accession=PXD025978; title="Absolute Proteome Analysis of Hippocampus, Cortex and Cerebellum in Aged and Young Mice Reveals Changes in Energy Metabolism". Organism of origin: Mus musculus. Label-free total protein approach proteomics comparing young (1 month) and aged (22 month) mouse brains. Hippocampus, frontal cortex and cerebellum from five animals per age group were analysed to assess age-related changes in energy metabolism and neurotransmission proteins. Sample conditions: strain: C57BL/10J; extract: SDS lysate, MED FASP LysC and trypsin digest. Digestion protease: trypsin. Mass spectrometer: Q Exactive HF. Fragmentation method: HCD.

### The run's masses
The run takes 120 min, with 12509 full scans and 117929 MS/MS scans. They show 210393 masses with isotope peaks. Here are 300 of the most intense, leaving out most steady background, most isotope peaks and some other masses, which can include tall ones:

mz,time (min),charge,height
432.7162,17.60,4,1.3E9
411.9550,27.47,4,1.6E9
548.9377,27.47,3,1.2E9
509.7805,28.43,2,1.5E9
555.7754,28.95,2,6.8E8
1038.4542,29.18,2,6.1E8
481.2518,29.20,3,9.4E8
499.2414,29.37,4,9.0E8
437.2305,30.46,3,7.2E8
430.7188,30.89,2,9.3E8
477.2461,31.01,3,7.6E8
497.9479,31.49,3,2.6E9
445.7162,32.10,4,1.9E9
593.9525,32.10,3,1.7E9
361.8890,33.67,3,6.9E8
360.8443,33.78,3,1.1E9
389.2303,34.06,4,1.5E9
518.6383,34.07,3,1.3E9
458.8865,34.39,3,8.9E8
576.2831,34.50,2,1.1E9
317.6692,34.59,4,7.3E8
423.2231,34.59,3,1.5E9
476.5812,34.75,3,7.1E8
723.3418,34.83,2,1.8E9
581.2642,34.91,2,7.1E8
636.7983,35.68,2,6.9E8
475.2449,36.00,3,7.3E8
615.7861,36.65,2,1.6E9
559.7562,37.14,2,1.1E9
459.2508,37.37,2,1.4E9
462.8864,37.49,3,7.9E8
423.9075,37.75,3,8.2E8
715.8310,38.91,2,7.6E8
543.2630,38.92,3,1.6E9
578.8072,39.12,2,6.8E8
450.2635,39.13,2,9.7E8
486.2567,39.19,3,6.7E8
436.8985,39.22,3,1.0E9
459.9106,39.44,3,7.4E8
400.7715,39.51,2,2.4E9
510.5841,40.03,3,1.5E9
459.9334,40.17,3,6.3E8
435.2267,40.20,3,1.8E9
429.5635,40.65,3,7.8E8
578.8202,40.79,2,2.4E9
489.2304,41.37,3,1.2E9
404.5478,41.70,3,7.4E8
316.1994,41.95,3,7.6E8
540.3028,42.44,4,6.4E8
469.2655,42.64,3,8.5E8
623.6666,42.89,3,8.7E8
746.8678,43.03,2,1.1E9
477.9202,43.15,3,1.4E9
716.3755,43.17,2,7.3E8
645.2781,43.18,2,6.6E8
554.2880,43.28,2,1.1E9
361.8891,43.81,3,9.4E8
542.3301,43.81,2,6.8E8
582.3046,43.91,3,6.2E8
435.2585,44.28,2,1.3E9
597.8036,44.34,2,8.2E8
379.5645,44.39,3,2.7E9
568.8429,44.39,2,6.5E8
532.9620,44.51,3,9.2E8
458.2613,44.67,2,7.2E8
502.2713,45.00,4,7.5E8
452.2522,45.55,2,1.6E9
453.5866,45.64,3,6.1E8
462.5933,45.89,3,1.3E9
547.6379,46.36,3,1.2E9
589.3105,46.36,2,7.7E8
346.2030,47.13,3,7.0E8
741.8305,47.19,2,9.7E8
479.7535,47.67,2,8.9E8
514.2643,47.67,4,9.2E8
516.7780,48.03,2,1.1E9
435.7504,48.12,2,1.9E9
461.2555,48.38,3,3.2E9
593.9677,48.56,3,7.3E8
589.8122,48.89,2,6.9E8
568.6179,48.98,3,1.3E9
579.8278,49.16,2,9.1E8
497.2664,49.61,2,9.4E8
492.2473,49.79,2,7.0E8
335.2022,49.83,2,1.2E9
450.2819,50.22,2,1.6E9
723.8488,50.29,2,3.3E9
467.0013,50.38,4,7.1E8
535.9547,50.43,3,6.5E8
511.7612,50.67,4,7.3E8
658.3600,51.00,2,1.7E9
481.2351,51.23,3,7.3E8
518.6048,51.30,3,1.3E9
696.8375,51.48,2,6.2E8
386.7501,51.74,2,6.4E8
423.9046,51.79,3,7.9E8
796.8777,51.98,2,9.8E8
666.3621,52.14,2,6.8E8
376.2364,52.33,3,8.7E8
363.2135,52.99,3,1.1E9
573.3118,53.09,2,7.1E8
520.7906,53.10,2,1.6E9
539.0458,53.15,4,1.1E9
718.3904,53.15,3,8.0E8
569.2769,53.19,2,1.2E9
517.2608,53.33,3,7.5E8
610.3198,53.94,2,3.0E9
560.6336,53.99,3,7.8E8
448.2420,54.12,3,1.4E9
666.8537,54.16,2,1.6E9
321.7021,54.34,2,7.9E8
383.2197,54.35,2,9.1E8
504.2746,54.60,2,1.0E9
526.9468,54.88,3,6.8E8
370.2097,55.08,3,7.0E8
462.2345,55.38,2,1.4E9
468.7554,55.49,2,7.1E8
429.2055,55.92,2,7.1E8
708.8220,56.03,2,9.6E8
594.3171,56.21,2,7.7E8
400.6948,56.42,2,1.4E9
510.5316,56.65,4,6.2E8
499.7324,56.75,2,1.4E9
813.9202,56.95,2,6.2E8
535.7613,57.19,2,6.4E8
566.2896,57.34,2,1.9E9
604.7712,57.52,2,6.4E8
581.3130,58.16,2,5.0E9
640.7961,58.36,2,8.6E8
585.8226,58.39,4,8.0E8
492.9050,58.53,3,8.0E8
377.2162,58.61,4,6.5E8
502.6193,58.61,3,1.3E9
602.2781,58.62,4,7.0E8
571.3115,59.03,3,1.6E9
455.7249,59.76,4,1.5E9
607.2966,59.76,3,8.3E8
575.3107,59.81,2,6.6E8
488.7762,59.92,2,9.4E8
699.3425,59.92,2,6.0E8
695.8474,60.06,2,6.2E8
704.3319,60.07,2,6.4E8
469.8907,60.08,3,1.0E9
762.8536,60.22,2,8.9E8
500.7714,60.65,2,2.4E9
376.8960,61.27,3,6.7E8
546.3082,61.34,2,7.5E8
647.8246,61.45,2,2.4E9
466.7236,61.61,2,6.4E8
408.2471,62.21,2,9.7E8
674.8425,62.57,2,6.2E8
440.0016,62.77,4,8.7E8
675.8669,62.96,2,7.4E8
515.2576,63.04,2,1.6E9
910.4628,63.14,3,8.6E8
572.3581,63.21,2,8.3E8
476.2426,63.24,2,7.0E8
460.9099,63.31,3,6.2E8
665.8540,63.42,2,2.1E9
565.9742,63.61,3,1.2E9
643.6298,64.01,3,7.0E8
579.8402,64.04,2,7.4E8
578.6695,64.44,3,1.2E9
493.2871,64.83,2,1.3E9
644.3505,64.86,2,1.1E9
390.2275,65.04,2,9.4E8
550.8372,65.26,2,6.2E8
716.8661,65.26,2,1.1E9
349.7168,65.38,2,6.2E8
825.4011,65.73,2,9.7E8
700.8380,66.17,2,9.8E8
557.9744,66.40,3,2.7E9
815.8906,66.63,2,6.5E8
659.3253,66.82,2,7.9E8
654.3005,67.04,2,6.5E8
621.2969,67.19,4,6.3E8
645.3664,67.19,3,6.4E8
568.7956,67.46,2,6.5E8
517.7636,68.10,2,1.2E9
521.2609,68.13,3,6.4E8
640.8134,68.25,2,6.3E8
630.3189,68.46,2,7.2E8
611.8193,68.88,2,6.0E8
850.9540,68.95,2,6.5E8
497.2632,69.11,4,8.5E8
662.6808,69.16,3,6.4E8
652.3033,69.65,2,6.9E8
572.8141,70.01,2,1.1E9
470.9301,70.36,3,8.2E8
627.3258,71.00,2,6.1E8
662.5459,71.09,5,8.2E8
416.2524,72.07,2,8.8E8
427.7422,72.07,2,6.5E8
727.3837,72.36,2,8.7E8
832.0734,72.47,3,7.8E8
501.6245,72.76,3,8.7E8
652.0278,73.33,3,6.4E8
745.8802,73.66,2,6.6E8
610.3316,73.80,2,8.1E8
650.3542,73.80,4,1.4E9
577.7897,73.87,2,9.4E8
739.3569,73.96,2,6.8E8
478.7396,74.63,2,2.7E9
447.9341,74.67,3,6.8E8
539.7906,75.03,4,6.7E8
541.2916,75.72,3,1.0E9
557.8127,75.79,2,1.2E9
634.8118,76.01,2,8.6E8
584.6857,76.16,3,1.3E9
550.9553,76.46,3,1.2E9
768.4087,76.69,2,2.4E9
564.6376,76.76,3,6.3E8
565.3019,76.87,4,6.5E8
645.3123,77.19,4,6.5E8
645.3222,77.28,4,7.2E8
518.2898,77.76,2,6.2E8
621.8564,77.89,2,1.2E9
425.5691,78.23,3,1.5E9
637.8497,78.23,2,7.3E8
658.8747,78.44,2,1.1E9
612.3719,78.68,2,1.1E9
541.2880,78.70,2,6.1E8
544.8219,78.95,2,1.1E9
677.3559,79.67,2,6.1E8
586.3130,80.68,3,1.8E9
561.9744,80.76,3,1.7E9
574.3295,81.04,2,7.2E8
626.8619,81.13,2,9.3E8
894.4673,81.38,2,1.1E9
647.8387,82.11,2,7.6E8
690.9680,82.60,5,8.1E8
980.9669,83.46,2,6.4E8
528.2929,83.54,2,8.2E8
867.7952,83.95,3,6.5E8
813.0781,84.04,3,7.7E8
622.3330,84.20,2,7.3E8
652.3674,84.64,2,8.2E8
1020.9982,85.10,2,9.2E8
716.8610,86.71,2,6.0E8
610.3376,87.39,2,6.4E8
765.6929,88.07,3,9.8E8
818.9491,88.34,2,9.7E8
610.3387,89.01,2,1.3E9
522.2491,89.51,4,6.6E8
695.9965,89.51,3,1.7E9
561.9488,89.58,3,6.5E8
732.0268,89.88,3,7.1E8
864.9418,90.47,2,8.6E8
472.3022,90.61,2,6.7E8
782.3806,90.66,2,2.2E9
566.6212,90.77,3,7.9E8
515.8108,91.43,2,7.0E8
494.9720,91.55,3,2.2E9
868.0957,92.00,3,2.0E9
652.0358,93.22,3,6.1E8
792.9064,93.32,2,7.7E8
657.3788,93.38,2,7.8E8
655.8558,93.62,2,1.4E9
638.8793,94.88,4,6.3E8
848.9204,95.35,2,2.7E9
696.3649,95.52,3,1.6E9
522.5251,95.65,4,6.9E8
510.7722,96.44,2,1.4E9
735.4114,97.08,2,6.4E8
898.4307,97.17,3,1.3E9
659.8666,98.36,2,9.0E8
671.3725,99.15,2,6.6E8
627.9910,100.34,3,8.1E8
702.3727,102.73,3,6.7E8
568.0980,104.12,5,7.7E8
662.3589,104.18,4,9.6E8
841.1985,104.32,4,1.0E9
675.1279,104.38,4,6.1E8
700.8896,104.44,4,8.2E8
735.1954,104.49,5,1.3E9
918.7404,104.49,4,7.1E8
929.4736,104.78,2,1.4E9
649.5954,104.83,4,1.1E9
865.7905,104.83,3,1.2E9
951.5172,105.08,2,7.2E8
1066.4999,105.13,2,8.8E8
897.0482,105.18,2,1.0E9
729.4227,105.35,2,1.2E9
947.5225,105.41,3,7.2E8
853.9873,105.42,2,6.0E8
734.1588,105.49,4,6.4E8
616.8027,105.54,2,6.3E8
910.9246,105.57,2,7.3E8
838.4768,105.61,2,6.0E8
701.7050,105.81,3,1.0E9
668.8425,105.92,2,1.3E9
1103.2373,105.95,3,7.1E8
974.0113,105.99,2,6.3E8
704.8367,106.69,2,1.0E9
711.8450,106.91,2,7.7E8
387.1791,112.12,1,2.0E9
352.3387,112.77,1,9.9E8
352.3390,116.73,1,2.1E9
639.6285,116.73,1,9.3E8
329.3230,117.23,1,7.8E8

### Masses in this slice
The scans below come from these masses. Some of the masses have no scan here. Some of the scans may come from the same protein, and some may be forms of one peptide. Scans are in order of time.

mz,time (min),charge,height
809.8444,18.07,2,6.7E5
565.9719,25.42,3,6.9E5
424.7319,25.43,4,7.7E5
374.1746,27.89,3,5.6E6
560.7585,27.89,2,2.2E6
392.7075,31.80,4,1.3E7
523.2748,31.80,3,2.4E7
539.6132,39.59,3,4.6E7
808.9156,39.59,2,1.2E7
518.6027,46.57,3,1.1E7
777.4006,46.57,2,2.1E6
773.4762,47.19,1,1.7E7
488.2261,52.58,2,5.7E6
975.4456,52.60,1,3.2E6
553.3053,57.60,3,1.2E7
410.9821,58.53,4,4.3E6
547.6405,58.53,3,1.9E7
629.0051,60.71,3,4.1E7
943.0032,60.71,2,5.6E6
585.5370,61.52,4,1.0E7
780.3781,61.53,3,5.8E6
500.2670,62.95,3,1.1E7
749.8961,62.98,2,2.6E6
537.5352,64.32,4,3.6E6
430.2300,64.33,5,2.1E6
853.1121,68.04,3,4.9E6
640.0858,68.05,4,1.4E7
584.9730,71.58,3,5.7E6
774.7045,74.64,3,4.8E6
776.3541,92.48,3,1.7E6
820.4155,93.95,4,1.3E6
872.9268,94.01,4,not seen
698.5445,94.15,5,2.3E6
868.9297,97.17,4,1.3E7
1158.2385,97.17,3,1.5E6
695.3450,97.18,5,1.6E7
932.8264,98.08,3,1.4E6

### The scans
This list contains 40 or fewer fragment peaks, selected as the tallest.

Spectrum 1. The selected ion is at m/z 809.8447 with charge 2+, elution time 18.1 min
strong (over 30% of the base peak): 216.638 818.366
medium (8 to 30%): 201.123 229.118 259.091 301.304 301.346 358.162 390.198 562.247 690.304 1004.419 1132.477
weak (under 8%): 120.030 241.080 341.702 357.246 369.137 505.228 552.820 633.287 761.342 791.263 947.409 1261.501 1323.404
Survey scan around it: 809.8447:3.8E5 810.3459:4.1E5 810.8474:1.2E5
Marked peaks: a2 201.123, b2 229.118, internal EE-18 241.080, internal EE 259.091, b3 358.162, y4 390.198, y5 505.228, y6 562.247, y7 633.287, y8 690.304, y9 761.342, y10 818.366, y11 947.409, y12 1004.419, y14 1132.477
Likeliest peptide: VEEEGAGEGAGAGDGADK
Reliability: firm

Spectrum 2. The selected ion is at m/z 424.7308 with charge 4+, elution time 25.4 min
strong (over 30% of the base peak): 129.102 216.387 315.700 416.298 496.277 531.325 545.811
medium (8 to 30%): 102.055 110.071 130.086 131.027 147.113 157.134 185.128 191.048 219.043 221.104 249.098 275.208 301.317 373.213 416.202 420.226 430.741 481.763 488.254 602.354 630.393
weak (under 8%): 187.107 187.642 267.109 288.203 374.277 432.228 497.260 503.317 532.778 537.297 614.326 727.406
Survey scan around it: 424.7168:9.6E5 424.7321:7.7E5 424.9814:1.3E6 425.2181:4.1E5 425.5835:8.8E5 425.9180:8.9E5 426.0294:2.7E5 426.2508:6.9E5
Marked peaks: a1 102.055, H immonium 110.071, y1-18 129.102, y1-17 130.086, y1 147.113, y3^2 187.642, b2-18 249.098, b2 267.109, y2 275.208, y3 374.277, prec-18^4 420.226, b7-18^2 430.741, b8-18^2 488.254, b8^2 497.260, y4 503.317, b9^2 532.778
Likeliest peptide: EHLTRLQDAEEVKK
Reliability: firm

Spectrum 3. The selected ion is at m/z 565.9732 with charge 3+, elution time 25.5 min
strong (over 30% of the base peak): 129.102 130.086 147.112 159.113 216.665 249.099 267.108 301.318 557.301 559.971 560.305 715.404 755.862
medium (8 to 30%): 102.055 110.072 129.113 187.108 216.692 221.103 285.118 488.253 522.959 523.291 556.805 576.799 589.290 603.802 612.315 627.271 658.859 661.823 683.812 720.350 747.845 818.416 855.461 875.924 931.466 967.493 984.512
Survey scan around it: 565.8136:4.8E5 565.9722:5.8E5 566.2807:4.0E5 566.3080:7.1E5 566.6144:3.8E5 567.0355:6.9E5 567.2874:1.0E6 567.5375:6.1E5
Marked peaks: a1 102.055, H immonium 110.072, y1-18 129.102, R immonium 129.113, y1-17 130.086, y1 147.112, b2-18 249.099, b2 267.108, b8-18^2 488.253, y13^3 522.959, y13^3 13C 523.291, prec-18^3 559.971, prec-18^3 13C 560.305, y11^2 658.859, b11^2 661.823, y12^2 715.404, y7 818.416
Likeliest peptide: EHLTRLQDAEEVKK
Reliability: good

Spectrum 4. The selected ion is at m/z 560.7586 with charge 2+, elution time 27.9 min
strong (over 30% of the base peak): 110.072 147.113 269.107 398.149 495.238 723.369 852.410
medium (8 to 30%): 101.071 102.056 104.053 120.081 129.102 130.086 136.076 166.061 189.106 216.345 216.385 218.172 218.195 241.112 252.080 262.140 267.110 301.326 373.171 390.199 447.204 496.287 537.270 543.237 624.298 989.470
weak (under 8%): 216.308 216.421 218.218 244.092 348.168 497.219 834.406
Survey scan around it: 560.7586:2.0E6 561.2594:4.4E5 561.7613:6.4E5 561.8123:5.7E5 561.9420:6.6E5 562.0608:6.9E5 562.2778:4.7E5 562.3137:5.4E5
Marked peaks: Q immonium 101.071, E immonium 102.056, M immonium 104.053, H immonium 110.072, F immonium 120.081, y1-18 129.102, y1-17 130.086, y1 147.113, a2 241.112, internal QD 244.092, y2 262.140, internal HE 267.110, b2 269.107, y3-17 373.171, y3 390.199, b3 398.149, y8^2 495.238, b4 497.219, y4 537.270, y5 624.298, y6 723.369, y7-18 834.406, y7 852.410, y8 989.470
Likeliest peptide: MHEVSFQDK
Reliability: firm

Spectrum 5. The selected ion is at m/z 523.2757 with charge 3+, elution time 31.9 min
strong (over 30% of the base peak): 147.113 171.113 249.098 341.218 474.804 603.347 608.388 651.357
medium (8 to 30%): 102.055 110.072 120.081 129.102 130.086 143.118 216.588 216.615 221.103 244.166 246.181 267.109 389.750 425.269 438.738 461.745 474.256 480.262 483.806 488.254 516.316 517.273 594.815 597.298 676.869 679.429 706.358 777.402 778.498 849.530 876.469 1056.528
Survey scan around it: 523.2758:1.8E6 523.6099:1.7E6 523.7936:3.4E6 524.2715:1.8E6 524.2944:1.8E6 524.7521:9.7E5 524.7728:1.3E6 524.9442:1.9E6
Relative to scan 2, this peptide measures about 128.09 Da lighter. Shared peaks include that scan's b2 and y1. Shifted by that mass: that scan's y3 to 246.181 (y2 here).
Marked peaks: a1 102.055, H immonium 110.072, y1-18 129.102, y1-17 130.086, y1 147.113, y2 246.181, b2-18 249.098, b2 267.109, y12^3 480.262, b8-18^2 488.254, prec-18^3 517.273, y10^2 594.815, b10^2 597.298, y11^2 651.357
Likeliest peptide: EHLTRLQDAEEVK
Reliability: good

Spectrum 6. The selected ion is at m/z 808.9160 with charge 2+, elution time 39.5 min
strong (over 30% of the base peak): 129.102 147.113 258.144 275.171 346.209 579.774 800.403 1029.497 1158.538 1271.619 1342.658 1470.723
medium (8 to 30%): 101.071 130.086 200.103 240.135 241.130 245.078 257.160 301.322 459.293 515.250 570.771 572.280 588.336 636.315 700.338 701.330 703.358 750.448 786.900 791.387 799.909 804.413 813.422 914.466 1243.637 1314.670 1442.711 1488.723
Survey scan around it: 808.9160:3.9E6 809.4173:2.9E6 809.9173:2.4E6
Marked peaks: Q immonium 101.071, y1-18 129.102, y1-17 130.086, y1 147.113, internal AQ 200.103, b2-17 241.130, internal DE 245.078, y2-18 257.160, y2-17 258.144, y2 275.171, y3 346.209, y4 459.293, b9^2 515.250, b10-18^2 570.771, b5 572.280, b10^2 579.774, y5 588.336, b11^2 636.315, b6 700.338, y6 703.358, prec-18^2 799.909, prec-17^2 800.403, y7 804.413, b7 813.422, b8 914.466, b9 1029.497, b10 1158.538, b11 1271.619, a12 1314.670, b12 1342.658, b13 1470.723
Likeliest peptide: TRANEQLTDELAQK
Reliability: firm

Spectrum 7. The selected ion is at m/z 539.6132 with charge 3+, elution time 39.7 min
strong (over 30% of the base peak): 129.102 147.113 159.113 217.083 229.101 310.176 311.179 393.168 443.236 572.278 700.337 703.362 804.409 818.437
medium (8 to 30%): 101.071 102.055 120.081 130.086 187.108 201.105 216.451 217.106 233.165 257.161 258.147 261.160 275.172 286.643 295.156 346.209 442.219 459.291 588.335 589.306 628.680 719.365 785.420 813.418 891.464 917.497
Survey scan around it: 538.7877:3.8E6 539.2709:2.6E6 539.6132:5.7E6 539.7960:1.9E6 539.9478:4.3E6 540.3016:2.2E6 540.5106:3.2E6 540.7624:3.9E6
The same neutral mass as scan 6, at another charge and at about the same time. The peaks in common include scan 6's b7, y1, y2, y3, y4, y5, y6 and y7.
Marked peaks: Q immonium 101.071, E immonium 102.055, y1-18 129.102, y1-17 130.086, y1 147.113, internal TD 217.083, y2-18 257.161, y2-17 258.147, y2 275.172, b5^2 286.643, b3-18 311.179, y3 346.209, b4 443.236, y4 459.291, b5 572.278, y5 588.335, b6 700.337, y6 703.362, y7 804.409, b7 813.418, y8 917.497
Likeliest peptide: TRANEQLTDELAQK
Reliability: firm

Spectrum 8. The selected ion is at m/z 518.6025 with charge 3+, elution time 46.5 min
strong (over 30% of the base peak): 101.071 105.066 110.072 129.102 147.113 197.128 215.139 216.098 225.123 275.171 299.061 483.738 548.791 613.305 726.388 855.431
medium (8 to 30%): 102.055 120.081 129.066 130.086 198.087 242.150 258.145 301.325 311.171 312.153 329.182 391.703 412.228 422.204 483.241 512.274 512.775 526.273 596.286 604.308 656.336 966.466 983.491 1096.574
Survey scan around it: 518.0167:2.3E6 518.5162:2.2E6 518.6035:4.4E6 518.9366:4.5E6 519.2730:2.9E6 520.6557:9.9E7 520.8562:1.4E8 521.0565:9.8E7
Marked peaks: Q immonium 101.071, a1 102.055, H immonium 110.072, y1-18 129.102, y1-17 130.086, y1 147.113, internal SQ-18 198.087, a2 215.139, internal SQ 216.098, b2-18 225.123, internal QL 242.150, y2-17 258.145, y2 275.171, internal LSQ-18 311.171, b3-18 312.153, internal LSQ 329.182, y3 412.228, y8-18^2 483.241, y8-17^2 483.738, y4 526.273, y9^2 548.791, y10-17^2 604.308, y5 613.305, y11^2 656.336, y6 726.388, y7 855.431, y8-17 966.466, y8 983.491, y9 1096.574
Likeliest peptide: ELSQLQELSNHQK
Reliability: firm

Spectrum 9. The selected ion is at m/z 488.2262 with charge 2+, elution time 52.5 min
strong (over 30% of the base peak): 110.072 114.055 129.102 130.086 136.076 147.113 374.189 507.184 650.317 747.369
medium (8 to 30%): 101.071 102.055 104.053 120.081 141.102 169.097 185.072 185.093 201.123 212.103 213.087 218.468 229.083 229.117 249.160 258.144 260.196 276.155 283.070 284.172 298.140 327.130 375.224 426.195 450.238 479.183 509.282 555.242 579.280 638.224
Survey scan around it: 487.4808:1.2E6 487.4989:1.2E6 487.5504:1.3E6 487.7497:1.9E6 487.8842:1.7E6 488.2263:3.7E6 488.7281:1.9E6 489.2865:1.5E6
Marked peaks: E immonium 102.055, b1 114.055, y1-18 129.102, y1-17 130.086, internal PA-28 141.102, y1 147.113, internal PA 169.097, internal DP-28 185.093, internal SI 201.123, internal DP 213.087, b2 229.083, y2 260.196, a3 298.140, y7^2 374.189, y4 450.238, y5 579.280, y6 650.317, y7 747.369
Likeliest peptide: [+42.0106]-ADPAECSIK
Reliability: firm

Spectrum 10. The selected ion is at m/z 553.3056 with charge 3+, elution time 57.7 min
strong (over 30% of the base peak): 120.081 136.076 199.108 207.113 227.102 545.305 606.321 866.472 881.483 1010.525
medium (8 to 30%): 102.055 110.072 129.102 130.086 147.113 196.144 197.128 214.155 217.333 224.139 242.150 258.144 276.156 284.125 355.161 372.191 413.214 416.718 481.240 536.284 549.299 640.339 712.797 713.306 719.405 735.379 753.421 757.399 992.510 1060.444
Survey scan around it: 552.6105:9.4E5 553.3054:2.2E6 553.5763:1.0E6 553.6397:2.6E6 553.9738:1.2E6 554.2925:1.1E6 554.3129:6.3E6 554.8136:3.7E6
Marked peaks: E immonium 102.055, F immonium 120.081, y1-18 129.102, y1-17 130.086, y1 147.113, b6 757.399
Likeliest peptide: FRPLNEAEILRGDK
Reliability: tentative

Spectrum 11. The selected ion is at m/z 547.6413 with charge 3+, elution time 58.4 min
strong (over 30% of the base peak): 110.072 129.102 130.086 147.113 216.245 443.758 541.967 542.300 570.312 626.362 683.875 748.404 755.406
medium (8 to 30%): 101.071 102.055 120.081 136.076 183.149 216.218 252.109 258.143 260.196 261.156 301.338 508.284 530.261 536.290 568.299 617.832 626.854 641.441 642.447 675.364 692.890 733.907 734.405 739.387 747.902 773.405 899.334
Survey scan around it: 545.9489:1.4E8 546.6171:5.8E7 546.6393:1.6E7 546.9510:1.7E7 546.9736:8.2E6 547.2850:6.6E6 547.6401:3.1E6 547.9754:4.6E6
Marked peaks: a1 101.071, E immonium 102.055, y1-18 129.102, y1-17 130.086, y1 147.113, y2-17 258.143, y7^2 443.758, y8^2 508.284, prec-17^3 541.967, prec-17^3 13C 542.300, b9^2 570.312, b5 626.362, b10^2 626.854, b11-17^2 675.364, b11^2 683.875, b12-17^2 739.387, b12^2 747.902, b12^2 13C 748.404, b6 755.406
Likeliest peptide: QRIIDEIRDLNQK
Reliability: firm

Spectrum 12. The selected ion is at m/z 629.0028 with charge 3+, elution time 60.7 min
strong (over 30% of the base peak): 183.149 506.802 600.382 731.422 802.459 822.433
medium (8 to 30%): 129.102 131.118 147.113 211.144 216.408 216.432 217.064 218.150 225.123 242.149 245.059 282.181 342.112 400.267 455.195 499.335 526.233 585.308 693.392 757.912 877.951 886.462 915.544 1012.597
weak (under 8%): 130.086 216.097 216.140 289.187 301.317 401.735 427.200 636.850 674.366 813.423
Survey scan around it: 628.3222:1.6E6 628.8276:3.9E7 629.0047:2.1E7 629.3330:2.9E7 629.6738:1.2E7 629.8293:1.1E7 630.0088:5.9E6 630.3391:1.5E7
Marked peaks: y1-18 129.102, y1-17 130.086, y1 147.113, y2 218.150, b2-17 225.123, b2 242.149, y3 289.187, y11^2 636.850, y12^2 693.392, y13^2 757.912, y14-18^2 813.423, y14^2 822.433, y15-17^2 877.951, y15^2 886.462
Likeliest peptide: IQEELTRLQIENEAAK
Reliability: firm

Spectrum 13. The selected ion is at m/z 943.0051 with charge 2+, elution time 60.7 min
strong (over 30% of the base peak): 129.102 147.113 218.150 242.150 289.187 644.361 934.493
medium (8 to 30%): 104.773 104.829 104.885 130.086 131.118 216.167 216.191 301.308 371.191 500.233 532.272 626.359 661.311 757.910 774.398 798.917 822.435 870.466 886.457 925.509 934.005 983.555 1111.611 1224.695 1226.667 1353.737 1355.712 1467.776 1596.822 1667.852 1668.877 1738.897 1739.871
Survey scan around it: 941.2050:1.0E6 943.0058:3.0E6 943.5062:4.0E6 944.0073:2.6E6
The same neutral mass as scan 12, in a different charge state and at about the same time. Shared peaks include scan 12's b2, y1, y2, y3, y13^2, y14^2 and y15^2.
Marked peaks: y1-18 129.102, y1-17 130.086, y1 147.113, y2 218.150, b2 242.150, y3 289.187, b3 371.191, b4 500.233, y5 532.272, y6 661.311, y13^2 757.910, y7 774.398, b13^2 798.917, y14^2 822.435, b7 870.466, y15^2 886.457, prec-18^2 934.005, prec-17^2 934.493, b8 983.555, b9 1111.611, b10 1224.695, b11 1353.737, b12 1467.776, b13 1596.822, b14 1667.852, b15 1738.897
Likeliest peptide: IQEELTRLQIENEAAK
Reliability: firm

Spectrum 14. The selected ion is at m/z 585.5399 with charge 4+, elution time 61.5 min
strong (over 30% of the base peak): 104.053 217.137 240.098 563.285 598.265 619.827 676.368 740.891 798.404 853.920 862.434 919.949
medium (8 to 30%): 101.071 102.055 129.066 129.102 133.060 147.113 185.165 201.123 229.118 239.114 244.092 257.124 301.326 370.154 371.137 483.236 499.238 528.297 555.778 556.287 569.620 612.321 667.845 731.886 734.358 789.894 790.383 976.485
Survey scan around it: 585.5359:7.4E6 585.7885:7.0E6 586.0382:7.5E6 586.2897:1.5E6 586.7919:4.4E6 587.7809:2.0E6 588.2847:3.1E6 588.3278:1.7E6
Marked peaks: a1 101.071, E immonium 102.055, M immonium 104.053, y1-18 129.102, y1 147.113, internal LD-28 201.123, internal LD 229.118, b2-18 239.114, b2-17 240.098, internal DQ 244.092, b2 257.124, b3-18 370.154, b3-17 371.137, b4-18 483.236, y9^2 563.285, b5-18 598.265, y10^2 619.827, y11^2 676.368, y12-18^2 731.886, y12^2 740.891, y13-17^2 789.894, y13^2 798.404, y14-17^2 853.920, y14^2 862.434, y15^2 919.949, y16^2 976.485
Likeliest peptide: QQMLDQDELLASTRRDYEK
Reliability: firm

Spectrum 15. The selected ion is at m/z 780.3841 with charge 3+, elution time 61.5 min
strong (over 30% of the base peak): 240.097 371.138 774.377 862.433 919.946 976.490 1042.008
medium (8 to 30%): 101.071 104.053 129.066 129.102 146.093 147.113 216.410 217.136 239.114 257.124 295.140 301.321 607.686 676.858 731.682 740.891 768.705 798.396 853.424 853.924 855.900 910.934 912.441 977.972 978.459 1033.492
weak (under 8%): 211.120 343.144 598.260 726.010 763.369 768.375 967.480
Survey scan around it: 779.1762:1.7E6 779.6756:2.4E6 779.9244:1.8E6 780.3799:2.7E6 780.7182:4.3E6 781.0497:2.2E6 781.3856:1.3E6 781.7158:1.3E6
The same neutral mass as scan 14, at another charge and at about the same time. Shared peaks include scan 14's b2, y1, y12^2, y13^2, y14^2, y15^2 and y16^2.
Marked peaks: a1 101.071, M immonium 104.053, y1-18 129.102, y1 147.113, b2-18 239.114, b2-17 240.097, b2 257.124, b3-17 371.138, b5-18 598.260, y12^2 740.891, prec-18^3 774.377, y13^2 798.396, y14-18^2 853.424, y14-17^2 853.924, y14^2 862.433, y15-18^2 910.934, y15^2 919.946, y16^2 976.490, y17-17^2 1033.492, y17^2 1042.008
Likeliest peptide: QQMLDQDELLASTRRDYEK
Reliability: good

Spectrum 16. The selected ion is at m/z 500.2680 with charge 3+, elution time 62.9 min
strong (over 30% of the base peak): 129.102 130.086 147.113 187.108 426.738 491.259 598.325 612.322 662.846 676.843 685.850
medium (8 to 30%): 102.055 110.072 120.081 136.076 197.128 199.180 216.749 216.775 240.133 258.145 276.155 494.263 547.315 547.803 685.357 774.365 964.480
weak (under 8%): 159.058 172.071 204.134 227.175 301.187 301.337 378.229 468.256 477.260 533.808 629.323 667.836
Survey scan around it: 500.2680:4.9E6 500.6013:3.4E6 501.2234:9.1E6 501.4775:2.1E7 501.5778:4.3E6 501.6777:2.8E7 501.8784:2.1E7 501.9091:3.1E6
Marked peaks: E immonium 102.055, y1-18 129.102, y1-17 130.086, y1 147.113, a2 197.128, y2-18 258.145, y2 276.155, b7^2 426.738, b4 468.256, b8^2 491.259, prec-18^3 494.263, b9^2 547.803, b10^2 612.322, b11-18^2 667.836, b11^2 676.843, b8-17 964.480
Likeliest peptide: [-17.0265]-QLSRLRDEIEEK
Reliability: firm

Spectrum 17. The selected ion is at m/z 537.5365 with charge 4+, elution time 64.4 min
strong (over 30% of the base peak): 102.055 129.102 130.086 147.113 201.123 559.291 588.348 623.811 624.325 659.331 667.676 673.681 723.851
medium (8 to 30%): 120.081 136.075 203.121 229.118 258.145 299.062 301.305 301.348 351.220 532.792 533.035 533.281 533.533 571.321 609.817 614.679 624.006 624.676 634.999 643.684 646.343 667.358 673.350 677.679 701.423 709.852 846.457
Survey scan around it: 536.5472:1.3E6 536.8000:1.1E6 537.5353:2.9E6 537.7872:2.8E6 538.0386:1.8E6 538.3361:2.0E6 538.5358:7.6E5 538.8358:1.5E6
Marked peaks: E immonium 102.055, F immonium 120.081, y1-18 129.102, y1-17 130.086, y1 147.113, a2 203.121, y6^2 351.220, prec-18^4 533.035, prec-17^4 533.281, prec-17^4 13C 533.533, b9^2 559.291, y5-17 571.321, y5 588.348, b10^2 623.811, b11^2 659.331, b17^3 667.676, y6 701.423, b12^2 723.851
Likeliest peptide: VMCRFRPLNEAEILRGDK
Reliability: good

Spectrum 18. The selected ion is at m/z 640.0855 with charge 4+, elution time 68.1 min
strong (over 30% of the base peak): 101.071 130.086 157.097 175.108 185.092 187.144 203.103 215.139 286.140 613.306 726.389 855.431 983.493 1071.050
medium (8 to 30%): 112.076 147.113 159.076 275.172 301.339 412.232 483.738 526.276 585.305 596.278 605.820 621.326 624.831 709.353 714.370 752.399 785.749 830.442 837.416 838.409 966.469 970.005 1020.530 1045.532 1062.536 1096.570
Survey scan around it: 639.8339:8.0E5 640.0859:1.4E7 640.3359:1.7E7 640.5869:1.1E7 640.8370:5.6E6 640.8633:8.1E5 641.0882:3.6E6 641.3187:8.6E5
Compared with scan 8, the neutral mass is about 1003.53 Da heavier. The peaks in common include scan 8's y2, y3, y4, y5, y6, y7, y8 and y9.
Marked peaks: Q immonium 101.071, y1-17 130.086, y1 147.113, a2 175.108, b2-18 185.092, internal TL-28 187.144, b2 203.103, internal TL 215.139, y2 275.172, b3-18 286.140, y3 412.232, y8-17^2 483.738, y4 526.276, y5-17 596.278, y5 613.306, y18^3 714.370, y6 726.389, y20^3 785.749, y7-18 837.416, y7-17 838.409, y7 855.431, y8-17 966.469, y16^2 970.005, y8 983.493, y17^2 1020.530, y18-17^2 1062.536, y18^2 1071.050, y9 1096.570
Likeliest peptide: TTTLTTTQRELSQLQELSNHQK
Reliability: firm

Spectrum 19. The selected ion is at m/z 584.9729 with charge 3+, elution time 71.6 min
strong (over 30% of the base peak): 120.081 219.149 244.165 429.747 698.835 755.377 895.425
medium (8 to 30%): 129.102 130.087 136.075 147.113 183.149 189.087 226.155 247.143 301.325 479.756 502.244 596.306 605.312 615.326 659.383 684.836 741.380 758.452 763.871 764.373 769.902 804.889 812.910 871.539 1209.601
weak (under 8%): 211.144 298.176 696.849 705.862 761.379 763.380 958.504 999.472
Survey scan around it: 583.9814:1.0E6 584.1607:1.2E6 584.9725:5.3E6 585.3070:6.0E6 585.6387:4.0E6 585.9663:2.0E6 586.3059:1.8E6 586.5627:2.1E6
Marked peaks: y1-18 129.102, y1-17 130.087, y1 147.113, internal LP-28 183.149, internal LP 211.144, y2-18 226.155, y2 244.165, y7^2 429.747, internal LRCE 502.244, b12^2 698.835, b13^2 755.377, b7-17 763.380, b8 895.425
Likeliest peptide: [-17.0265]-QLVRDNADLRCELPK
Reliability: good
Probable co-eluting peptide: SPILVATAVAAR, 2+, precursor 584.86. Ions: b3 298.176, y7 659.383, y8 758.452, y9 871.539

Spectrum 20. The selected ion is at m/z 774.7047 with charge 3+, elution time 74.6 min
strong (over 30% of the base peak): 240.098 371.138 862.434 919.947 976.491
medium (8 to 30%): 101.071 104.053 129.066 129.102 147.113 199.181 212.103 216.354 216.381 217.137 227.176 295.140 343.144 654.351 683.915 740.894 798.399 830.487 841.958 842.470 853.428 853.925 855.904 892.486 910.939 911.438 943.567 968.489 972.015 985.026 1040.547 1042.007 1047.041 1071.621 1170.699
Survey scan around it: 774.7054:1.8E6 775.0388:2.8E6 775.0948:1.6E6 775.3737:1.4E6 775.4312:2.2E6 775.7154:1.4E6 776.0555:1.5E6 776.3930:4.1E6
Compared with scan 15, the neutral mass is about 17.04 Da lighter. Recurring here: scan 15's y1, y12^2, y13^2, y14^2, y15^2, y16^2 and y17^2.
Marked peaks: Q immonium 101.071, M immonium 104.053, y1-18 129.102, y1 147.113, internal LL-28 199.181, a2 212.103, internal LL 227.176, b2 240.098, a3 343.144, b3 371.138, y12^2 740.894, y13^2 798.399, y14-18^2 853.428, y14-17^2 853.925, y14^2 862.434, y15-18^2 910.939, y15-17^2 911.438, y15^2 919.947, y16^2 976.491, y17^2 1042.007
Likeliest peptide: [-17.0265]-QQMLDQDELLASTRRDYEK
Reliability: good

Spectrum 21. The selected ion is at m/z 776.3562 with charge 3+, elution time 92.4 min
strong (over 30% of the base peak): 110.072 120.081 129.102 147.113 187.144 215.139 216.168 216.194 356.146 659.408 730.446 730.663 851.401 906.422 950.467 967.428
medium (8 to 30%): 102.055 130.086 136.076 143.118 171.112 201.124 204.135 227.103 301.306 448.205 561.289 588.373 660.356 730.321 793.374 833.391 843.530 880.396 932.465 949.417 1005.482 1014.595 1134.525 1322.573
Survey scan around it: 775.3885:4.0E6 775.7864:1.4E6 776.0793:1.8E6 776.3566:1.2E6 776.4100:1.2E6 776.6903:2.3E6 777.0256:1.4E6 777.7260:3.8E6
Marked peaks: E immonium 102.055, F immonium 120.081, y1-18 129.102, y1-17 130.086, y1 147.113, y2 204.135, internal PEE 356.146, y4 448.205, y5 561.289, y6 660.356, b7 793.374, b8 880.396, y8 906.422, b9-18 949.417, b9 967.428, y9 1005.482, y10 1134.525, b12 1322.573
Likeliest peptide: GCTERFVSSPEEVMDVIDEGK
Reliability: firm
Probable co-eluting peptide: EQASHLGGAVFSGAGNIAAATGLVK, 3+, precursor 776.08. Ions: y6 588.373, y7 659.408, y8 730.446, y9 843.530, b9 851.401, b10 950.467, y11 1014.595

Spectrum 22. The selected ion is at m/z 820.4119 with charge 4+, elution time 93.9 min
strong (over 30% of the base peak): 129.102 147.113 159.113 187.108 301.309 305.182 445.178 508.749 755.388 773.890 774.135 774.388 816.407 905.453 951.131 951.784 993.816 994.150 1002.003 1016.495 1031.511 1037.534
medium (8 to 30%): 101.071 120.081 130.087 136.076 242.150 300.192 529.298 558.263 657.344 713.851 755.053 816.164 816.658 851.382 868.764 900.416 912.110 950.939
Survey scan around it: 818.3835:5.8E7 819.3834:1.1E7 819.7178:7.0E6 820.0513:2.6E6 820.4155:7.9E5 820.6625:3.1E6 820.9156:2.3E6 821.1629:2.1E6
Marked peaks: Q immonium 101.071, y1-18 129.102, y1-17 130.087, y1 147.113, a2 159.113, b2 187.108, internal LQ 242.150, b3 300.192, y3 305.182, y9^2 508.749, y5-17 529.298, b19^3 755.053, b19^3 13C 755.388, y26^4 773.890, y26^4 13C 774.135, y26^4 13C2 774.388, prec-17^4 816.164, b22^3 868.764, y23^3 905.453, y24^3 951.131, y25^3 993.816, y25^3 13C 994.150, y9 1016.495, y26^3 1031.511
Likeliest peptide: SVLQHLEMELNRWRNGEAVPEDEQISAK
Reliability: good

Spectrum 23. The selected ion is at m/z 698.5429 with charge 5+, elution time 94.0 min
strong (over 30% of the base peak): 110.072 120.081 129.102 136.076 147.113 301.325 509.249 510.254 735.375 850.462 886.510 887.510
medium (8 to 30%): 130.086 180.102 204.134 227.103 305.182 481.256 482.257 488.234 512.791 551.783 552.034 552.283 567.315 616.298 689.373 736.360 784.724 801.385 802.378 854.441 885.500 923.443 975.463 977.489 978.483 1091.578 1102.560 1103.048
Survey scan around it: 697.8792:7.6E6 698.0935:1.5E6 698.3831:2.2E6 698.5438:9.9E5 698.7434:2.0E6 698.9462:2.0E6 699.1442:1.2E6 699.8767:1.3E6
Marked peaks: H immonium 110.072, F immonium 120.081, y1-18 129.102, y1-17 130.086, Y immonium 136.076, y1 147.113, b8^2 488.234, y15^3 567.315, y19^3 735.375, y15^2 850.462, b8 975.463, y19^2 1102.560
Likeliest peptide: IM[+15.9949]YSHLVDYFPEYDGPQRDAQAAREFILK
Reliability: tentative

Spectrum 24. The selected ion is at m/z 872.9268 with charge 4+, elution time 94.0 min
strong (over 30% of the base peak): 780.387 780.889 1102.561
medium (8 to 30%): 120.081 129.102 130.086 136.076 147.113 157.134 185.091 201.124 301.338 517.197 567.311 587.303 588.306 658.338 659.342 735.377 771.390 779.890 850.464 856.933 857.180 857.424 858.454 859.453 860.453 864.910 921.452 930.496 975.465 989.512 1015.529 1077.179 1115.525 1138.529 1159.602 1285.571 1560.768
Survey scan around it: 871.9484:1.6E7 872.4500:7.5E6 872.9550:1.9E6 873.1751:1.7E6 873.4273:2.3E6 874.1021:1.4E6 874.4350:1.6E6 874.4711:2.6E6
Marked peaks: F immonium 120.081, y1-18 129.102, y1-17 130.086, Y immonium 136.076, y1 147.113, y15^3 567.311, y19^3 735.377, y15^2 850.464, prec-64^4 856.933, prec-64^4 13C 857.180, prec-64^4 13C2 857.424, b8 975.465, y17^2 989.512, b27^3 1077.179, y19^2 1102.561, b9 1138.529
Likeliest peptide: IM[+15.9949]YSHLVDYFPEYDGPQRDAQAAREFILK
Reliability: good

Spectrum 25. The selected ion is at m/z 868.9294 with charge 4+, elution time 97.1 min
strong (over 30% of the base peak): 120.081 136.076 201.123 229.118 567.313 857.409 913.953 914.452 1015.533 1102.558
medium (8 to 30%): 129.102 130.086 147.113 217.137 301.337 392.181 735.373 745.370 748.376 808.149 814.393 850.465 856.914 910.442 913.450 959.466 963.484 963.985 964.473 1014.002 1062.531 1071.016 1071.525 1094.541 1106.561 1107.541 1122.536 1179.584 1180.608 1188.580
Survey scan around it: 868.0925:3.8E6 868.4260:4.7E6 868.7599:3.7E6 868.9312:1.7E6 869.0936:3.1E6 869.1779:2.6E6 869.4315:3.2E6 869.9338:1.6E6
Against scan 24, the neutral mass is about 15.99 Da lighter. Recurring here: that scan's y1, y15^2, y15^3, y19^2 and y19^3. Moved by the same mass: that scan's b8 to 959.466, b9 to 1122.536.
Marked peaks: F immonium 120.081, y1-18 129.102, y1-17 130.086, Y immonium 136.076, y1 147.113, a2 217.137, y15^3 567.313, y19^3 735.373, b6 745.370, y15^2 850.465, b8 959.466, a9 1094.541, y19^2 1102.558, b9 1122.536
Likeliest peptide: IMYSHLVDYFPEYDGPQRDAQAAREFILK
Reliability: tentative

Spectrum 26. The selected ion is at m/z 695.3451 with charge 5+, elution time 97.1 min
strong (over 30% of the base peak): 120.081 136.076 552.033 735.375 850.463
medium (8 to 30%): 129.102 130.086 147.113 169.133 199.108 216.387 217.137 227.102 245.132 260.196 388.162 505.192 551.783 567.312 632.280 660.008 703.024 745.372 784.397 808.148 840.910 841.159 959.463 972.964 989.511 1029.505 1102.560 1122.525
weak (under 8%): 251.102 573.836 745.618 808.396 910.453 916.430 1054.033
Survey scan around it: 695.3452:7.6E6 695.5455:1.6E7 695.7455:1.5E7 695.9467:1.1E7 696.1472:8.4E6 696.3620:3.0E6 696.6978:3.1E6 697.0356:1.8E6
Against scan 24, the neutral mass is about 15.99 Da lighter. Shared peaks include scan 24's y1, y15^2, y15^3, y17^2, y19^2 and y19^3. Moved by the same mass: that scan's b8 to 959.463, b9 to 1122.525.
Marked peaks: F immonium 120.081, y1-18 129.102, y1-17 130.086, Y immonium 136.076, y1 147.113, internal PE-28 199.108, a2 217.137, internal PE 227.102, b2 245.132, internal YS 251.102, y2 260.196, internal YSH 388.162, internal PEYD 505.192, y15^3 567.312, y10^2 573.836, b5 632.280, y17^3 660.008, y18^3 703.024, y19^3 735.375, b6 745.372, y20^3 784.397, y15^2 850.463, b8 959.463, y17^2 989.511, y18^2 1054.033, y19^2 1102.560, b9 1122.525
Likeliest peptide: IMYSHLVDYFPEYDGPQRDAQAAREFILK
Reliability: good

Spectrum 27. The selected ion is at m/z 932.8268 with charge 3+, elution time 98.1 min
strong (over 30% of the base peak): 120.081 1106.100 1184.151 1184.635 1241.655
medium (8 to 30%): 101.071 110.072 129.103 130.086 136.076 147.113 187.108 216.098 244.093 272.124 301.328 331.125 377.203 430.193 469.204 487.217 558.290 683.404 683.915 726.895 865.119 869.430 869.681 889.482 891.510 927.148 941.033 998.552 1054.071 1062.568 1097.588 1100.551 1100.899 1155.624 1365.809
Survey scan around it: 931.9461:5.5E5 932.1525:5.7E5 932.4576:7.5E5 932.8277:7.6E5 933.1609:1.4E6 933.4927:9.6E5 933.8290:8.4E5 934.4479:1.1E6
Marked peaks: Q immonium 101.071, y1-18 129.103, y1-17 130.086, y1 147.113, b2 187.108, internal SQ 216.098, internal QD 244.093, internal DGV 272.124, internal SQD 331.125, y3 377.203, b4 430.193, b5-18 469.204, b5 487.217, y12^2 683.404, y16^2 891.510, prec-17^3 927.148, y17^2 941.033, y18^2 998.552, y19-17^2 1054.071, y19^2 1062.568, y20-17^2 1097.588, y20^2 1106.100, y21^2 1155.624, y22^2 1184.151, y23^2 1241.655, y12 1365.809
Likeliest peptide: VSQDGVSQDVSETVPRLPGELLITEK
Reliability: good

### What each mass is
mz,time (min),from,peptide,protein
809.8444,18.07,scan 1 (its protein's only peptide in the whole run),VEEEGAGEGAGAGDGADK,Kcnj9 (rests on one peptide)
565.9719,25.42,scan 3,EHLTRLQDAEEVKK,Kif5c
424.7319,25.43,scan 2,EHLTRLQDAEEVKK,Kif5c
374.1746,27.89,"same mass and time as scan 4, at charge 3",MHEVSFQDK,Kif5c
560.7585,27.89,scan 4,MHEVSFQDK,Kif5c
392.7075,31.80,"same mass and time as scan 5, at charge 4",EHLTRLQDAEEVK,Kif5c
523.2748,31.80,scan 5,EHLTRLQDAEEVK,Kif5c
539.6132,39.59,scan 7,TRANEQLTDELAQK,Kif5c
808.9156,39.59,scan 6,TRANEQLTDELAQK,Kif5c
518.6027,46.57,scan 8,ELSQLQELSNHQK,Kif5c
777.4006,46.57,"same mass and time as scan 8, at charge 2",ELSQLQELSNHQK,Kif5c
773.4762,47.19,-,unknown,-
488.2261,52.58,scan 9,[+42.0106]-ADPAECSIK,Kif5c
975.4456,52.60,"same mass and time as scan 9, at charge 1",[+42.0106]-ADPAECSIK,Kif5c
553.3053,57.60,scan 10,FRPLNEAEILRGDK (uncertain),"Kif5c, if the peptide is right"
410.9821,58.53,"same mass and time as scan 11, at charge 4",QRIIDEIRDLNQK,Kif5c
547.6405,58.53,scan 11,QRIIDEIRDLNQK,Kif5c
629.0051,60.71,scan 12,IQEELTRLQIENEAAK,Kif5c
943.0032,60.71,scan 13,IQEELTRLQIENEAAK,Kif5c
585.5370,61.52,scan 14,QQMLDQDELLASTRRDYEK,Kif5c
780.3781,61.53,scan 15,QQMLDQDELLASTRRDYEK,Kif5c
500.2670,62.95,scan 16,[-17.0265]-QLSRLRDEIEEK,Kif5c
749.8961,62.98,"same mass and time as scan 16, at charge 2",[-17.0265]-QLSRLRDEIEEK,Kif5c
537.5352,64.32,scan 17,VMCRFRPLNEAEILRGDK,Kif5c
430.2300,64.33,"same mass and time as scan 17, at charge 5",VMCRFRPLNEAEILRGDK,Kif5c
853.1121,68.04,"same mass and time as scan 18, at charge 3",TTTLTTTQRELSQLQELSNHQK,Kif5c
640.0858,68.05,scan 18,TTTLTTTQRELSQLQELSNHQK,Kif5c
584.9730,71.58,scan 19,[-17.0265]-QLVRDNADLRCELPK,Kif5c (or a close relative)
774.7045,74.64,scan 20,[-17.0265]-QQMLDQDELLASTRRDYEK,Kif5c
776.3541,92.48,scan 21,GCTERFVSSPEEVMDVIDEGK,Kif5c
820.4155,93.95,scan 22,SVLQHLEMELNRWRNGEAVPEDEQISAK,Kif5c
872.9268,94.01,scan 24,IM[+15.9949]YSHLVDYFPEYDGPQRDAQAAREFILK,Gnaq
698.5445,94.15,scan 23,IM[+15.9949]YSHLVDYFPEYDGPQRDAQAAREFILK (uncertain),"Gnaq, if the peptide is right"
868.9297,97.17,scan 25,IMYSHLVDYFPEYDGPQRDAQAAREFILK (uncertain),"Gnaq, if the peptide is right"
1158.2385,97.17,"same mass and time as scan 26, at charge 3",IMYSHLVDYFPEYDGPQRDAQAAREFILK,Gnaq
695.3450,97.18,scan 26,IMYSHLVDYFPEYDGPQRDAQAAREFILK,Gnaq
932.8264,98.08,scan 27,VSQDGVSQDVSETVPRLPGELLITEK,Mtm1

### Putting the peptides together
- Scans 2, 3, 4, 5, 6, 7, 8, 9, 11, 12, 13, 14, 15, 16, 17, 18, 19, 20, 21 and 22: 15 peptides of Kinesin heavy chain isoform 5C (Kif5c, P28738). These scans cover residues 2-28, 168-188, 358-385, 446-480, 508-543, 676-684, 687-700, 716-740 and 849-863 of its 956 residues. 1 of the peptides could also come from a close relative. Scan 10 may belong here too.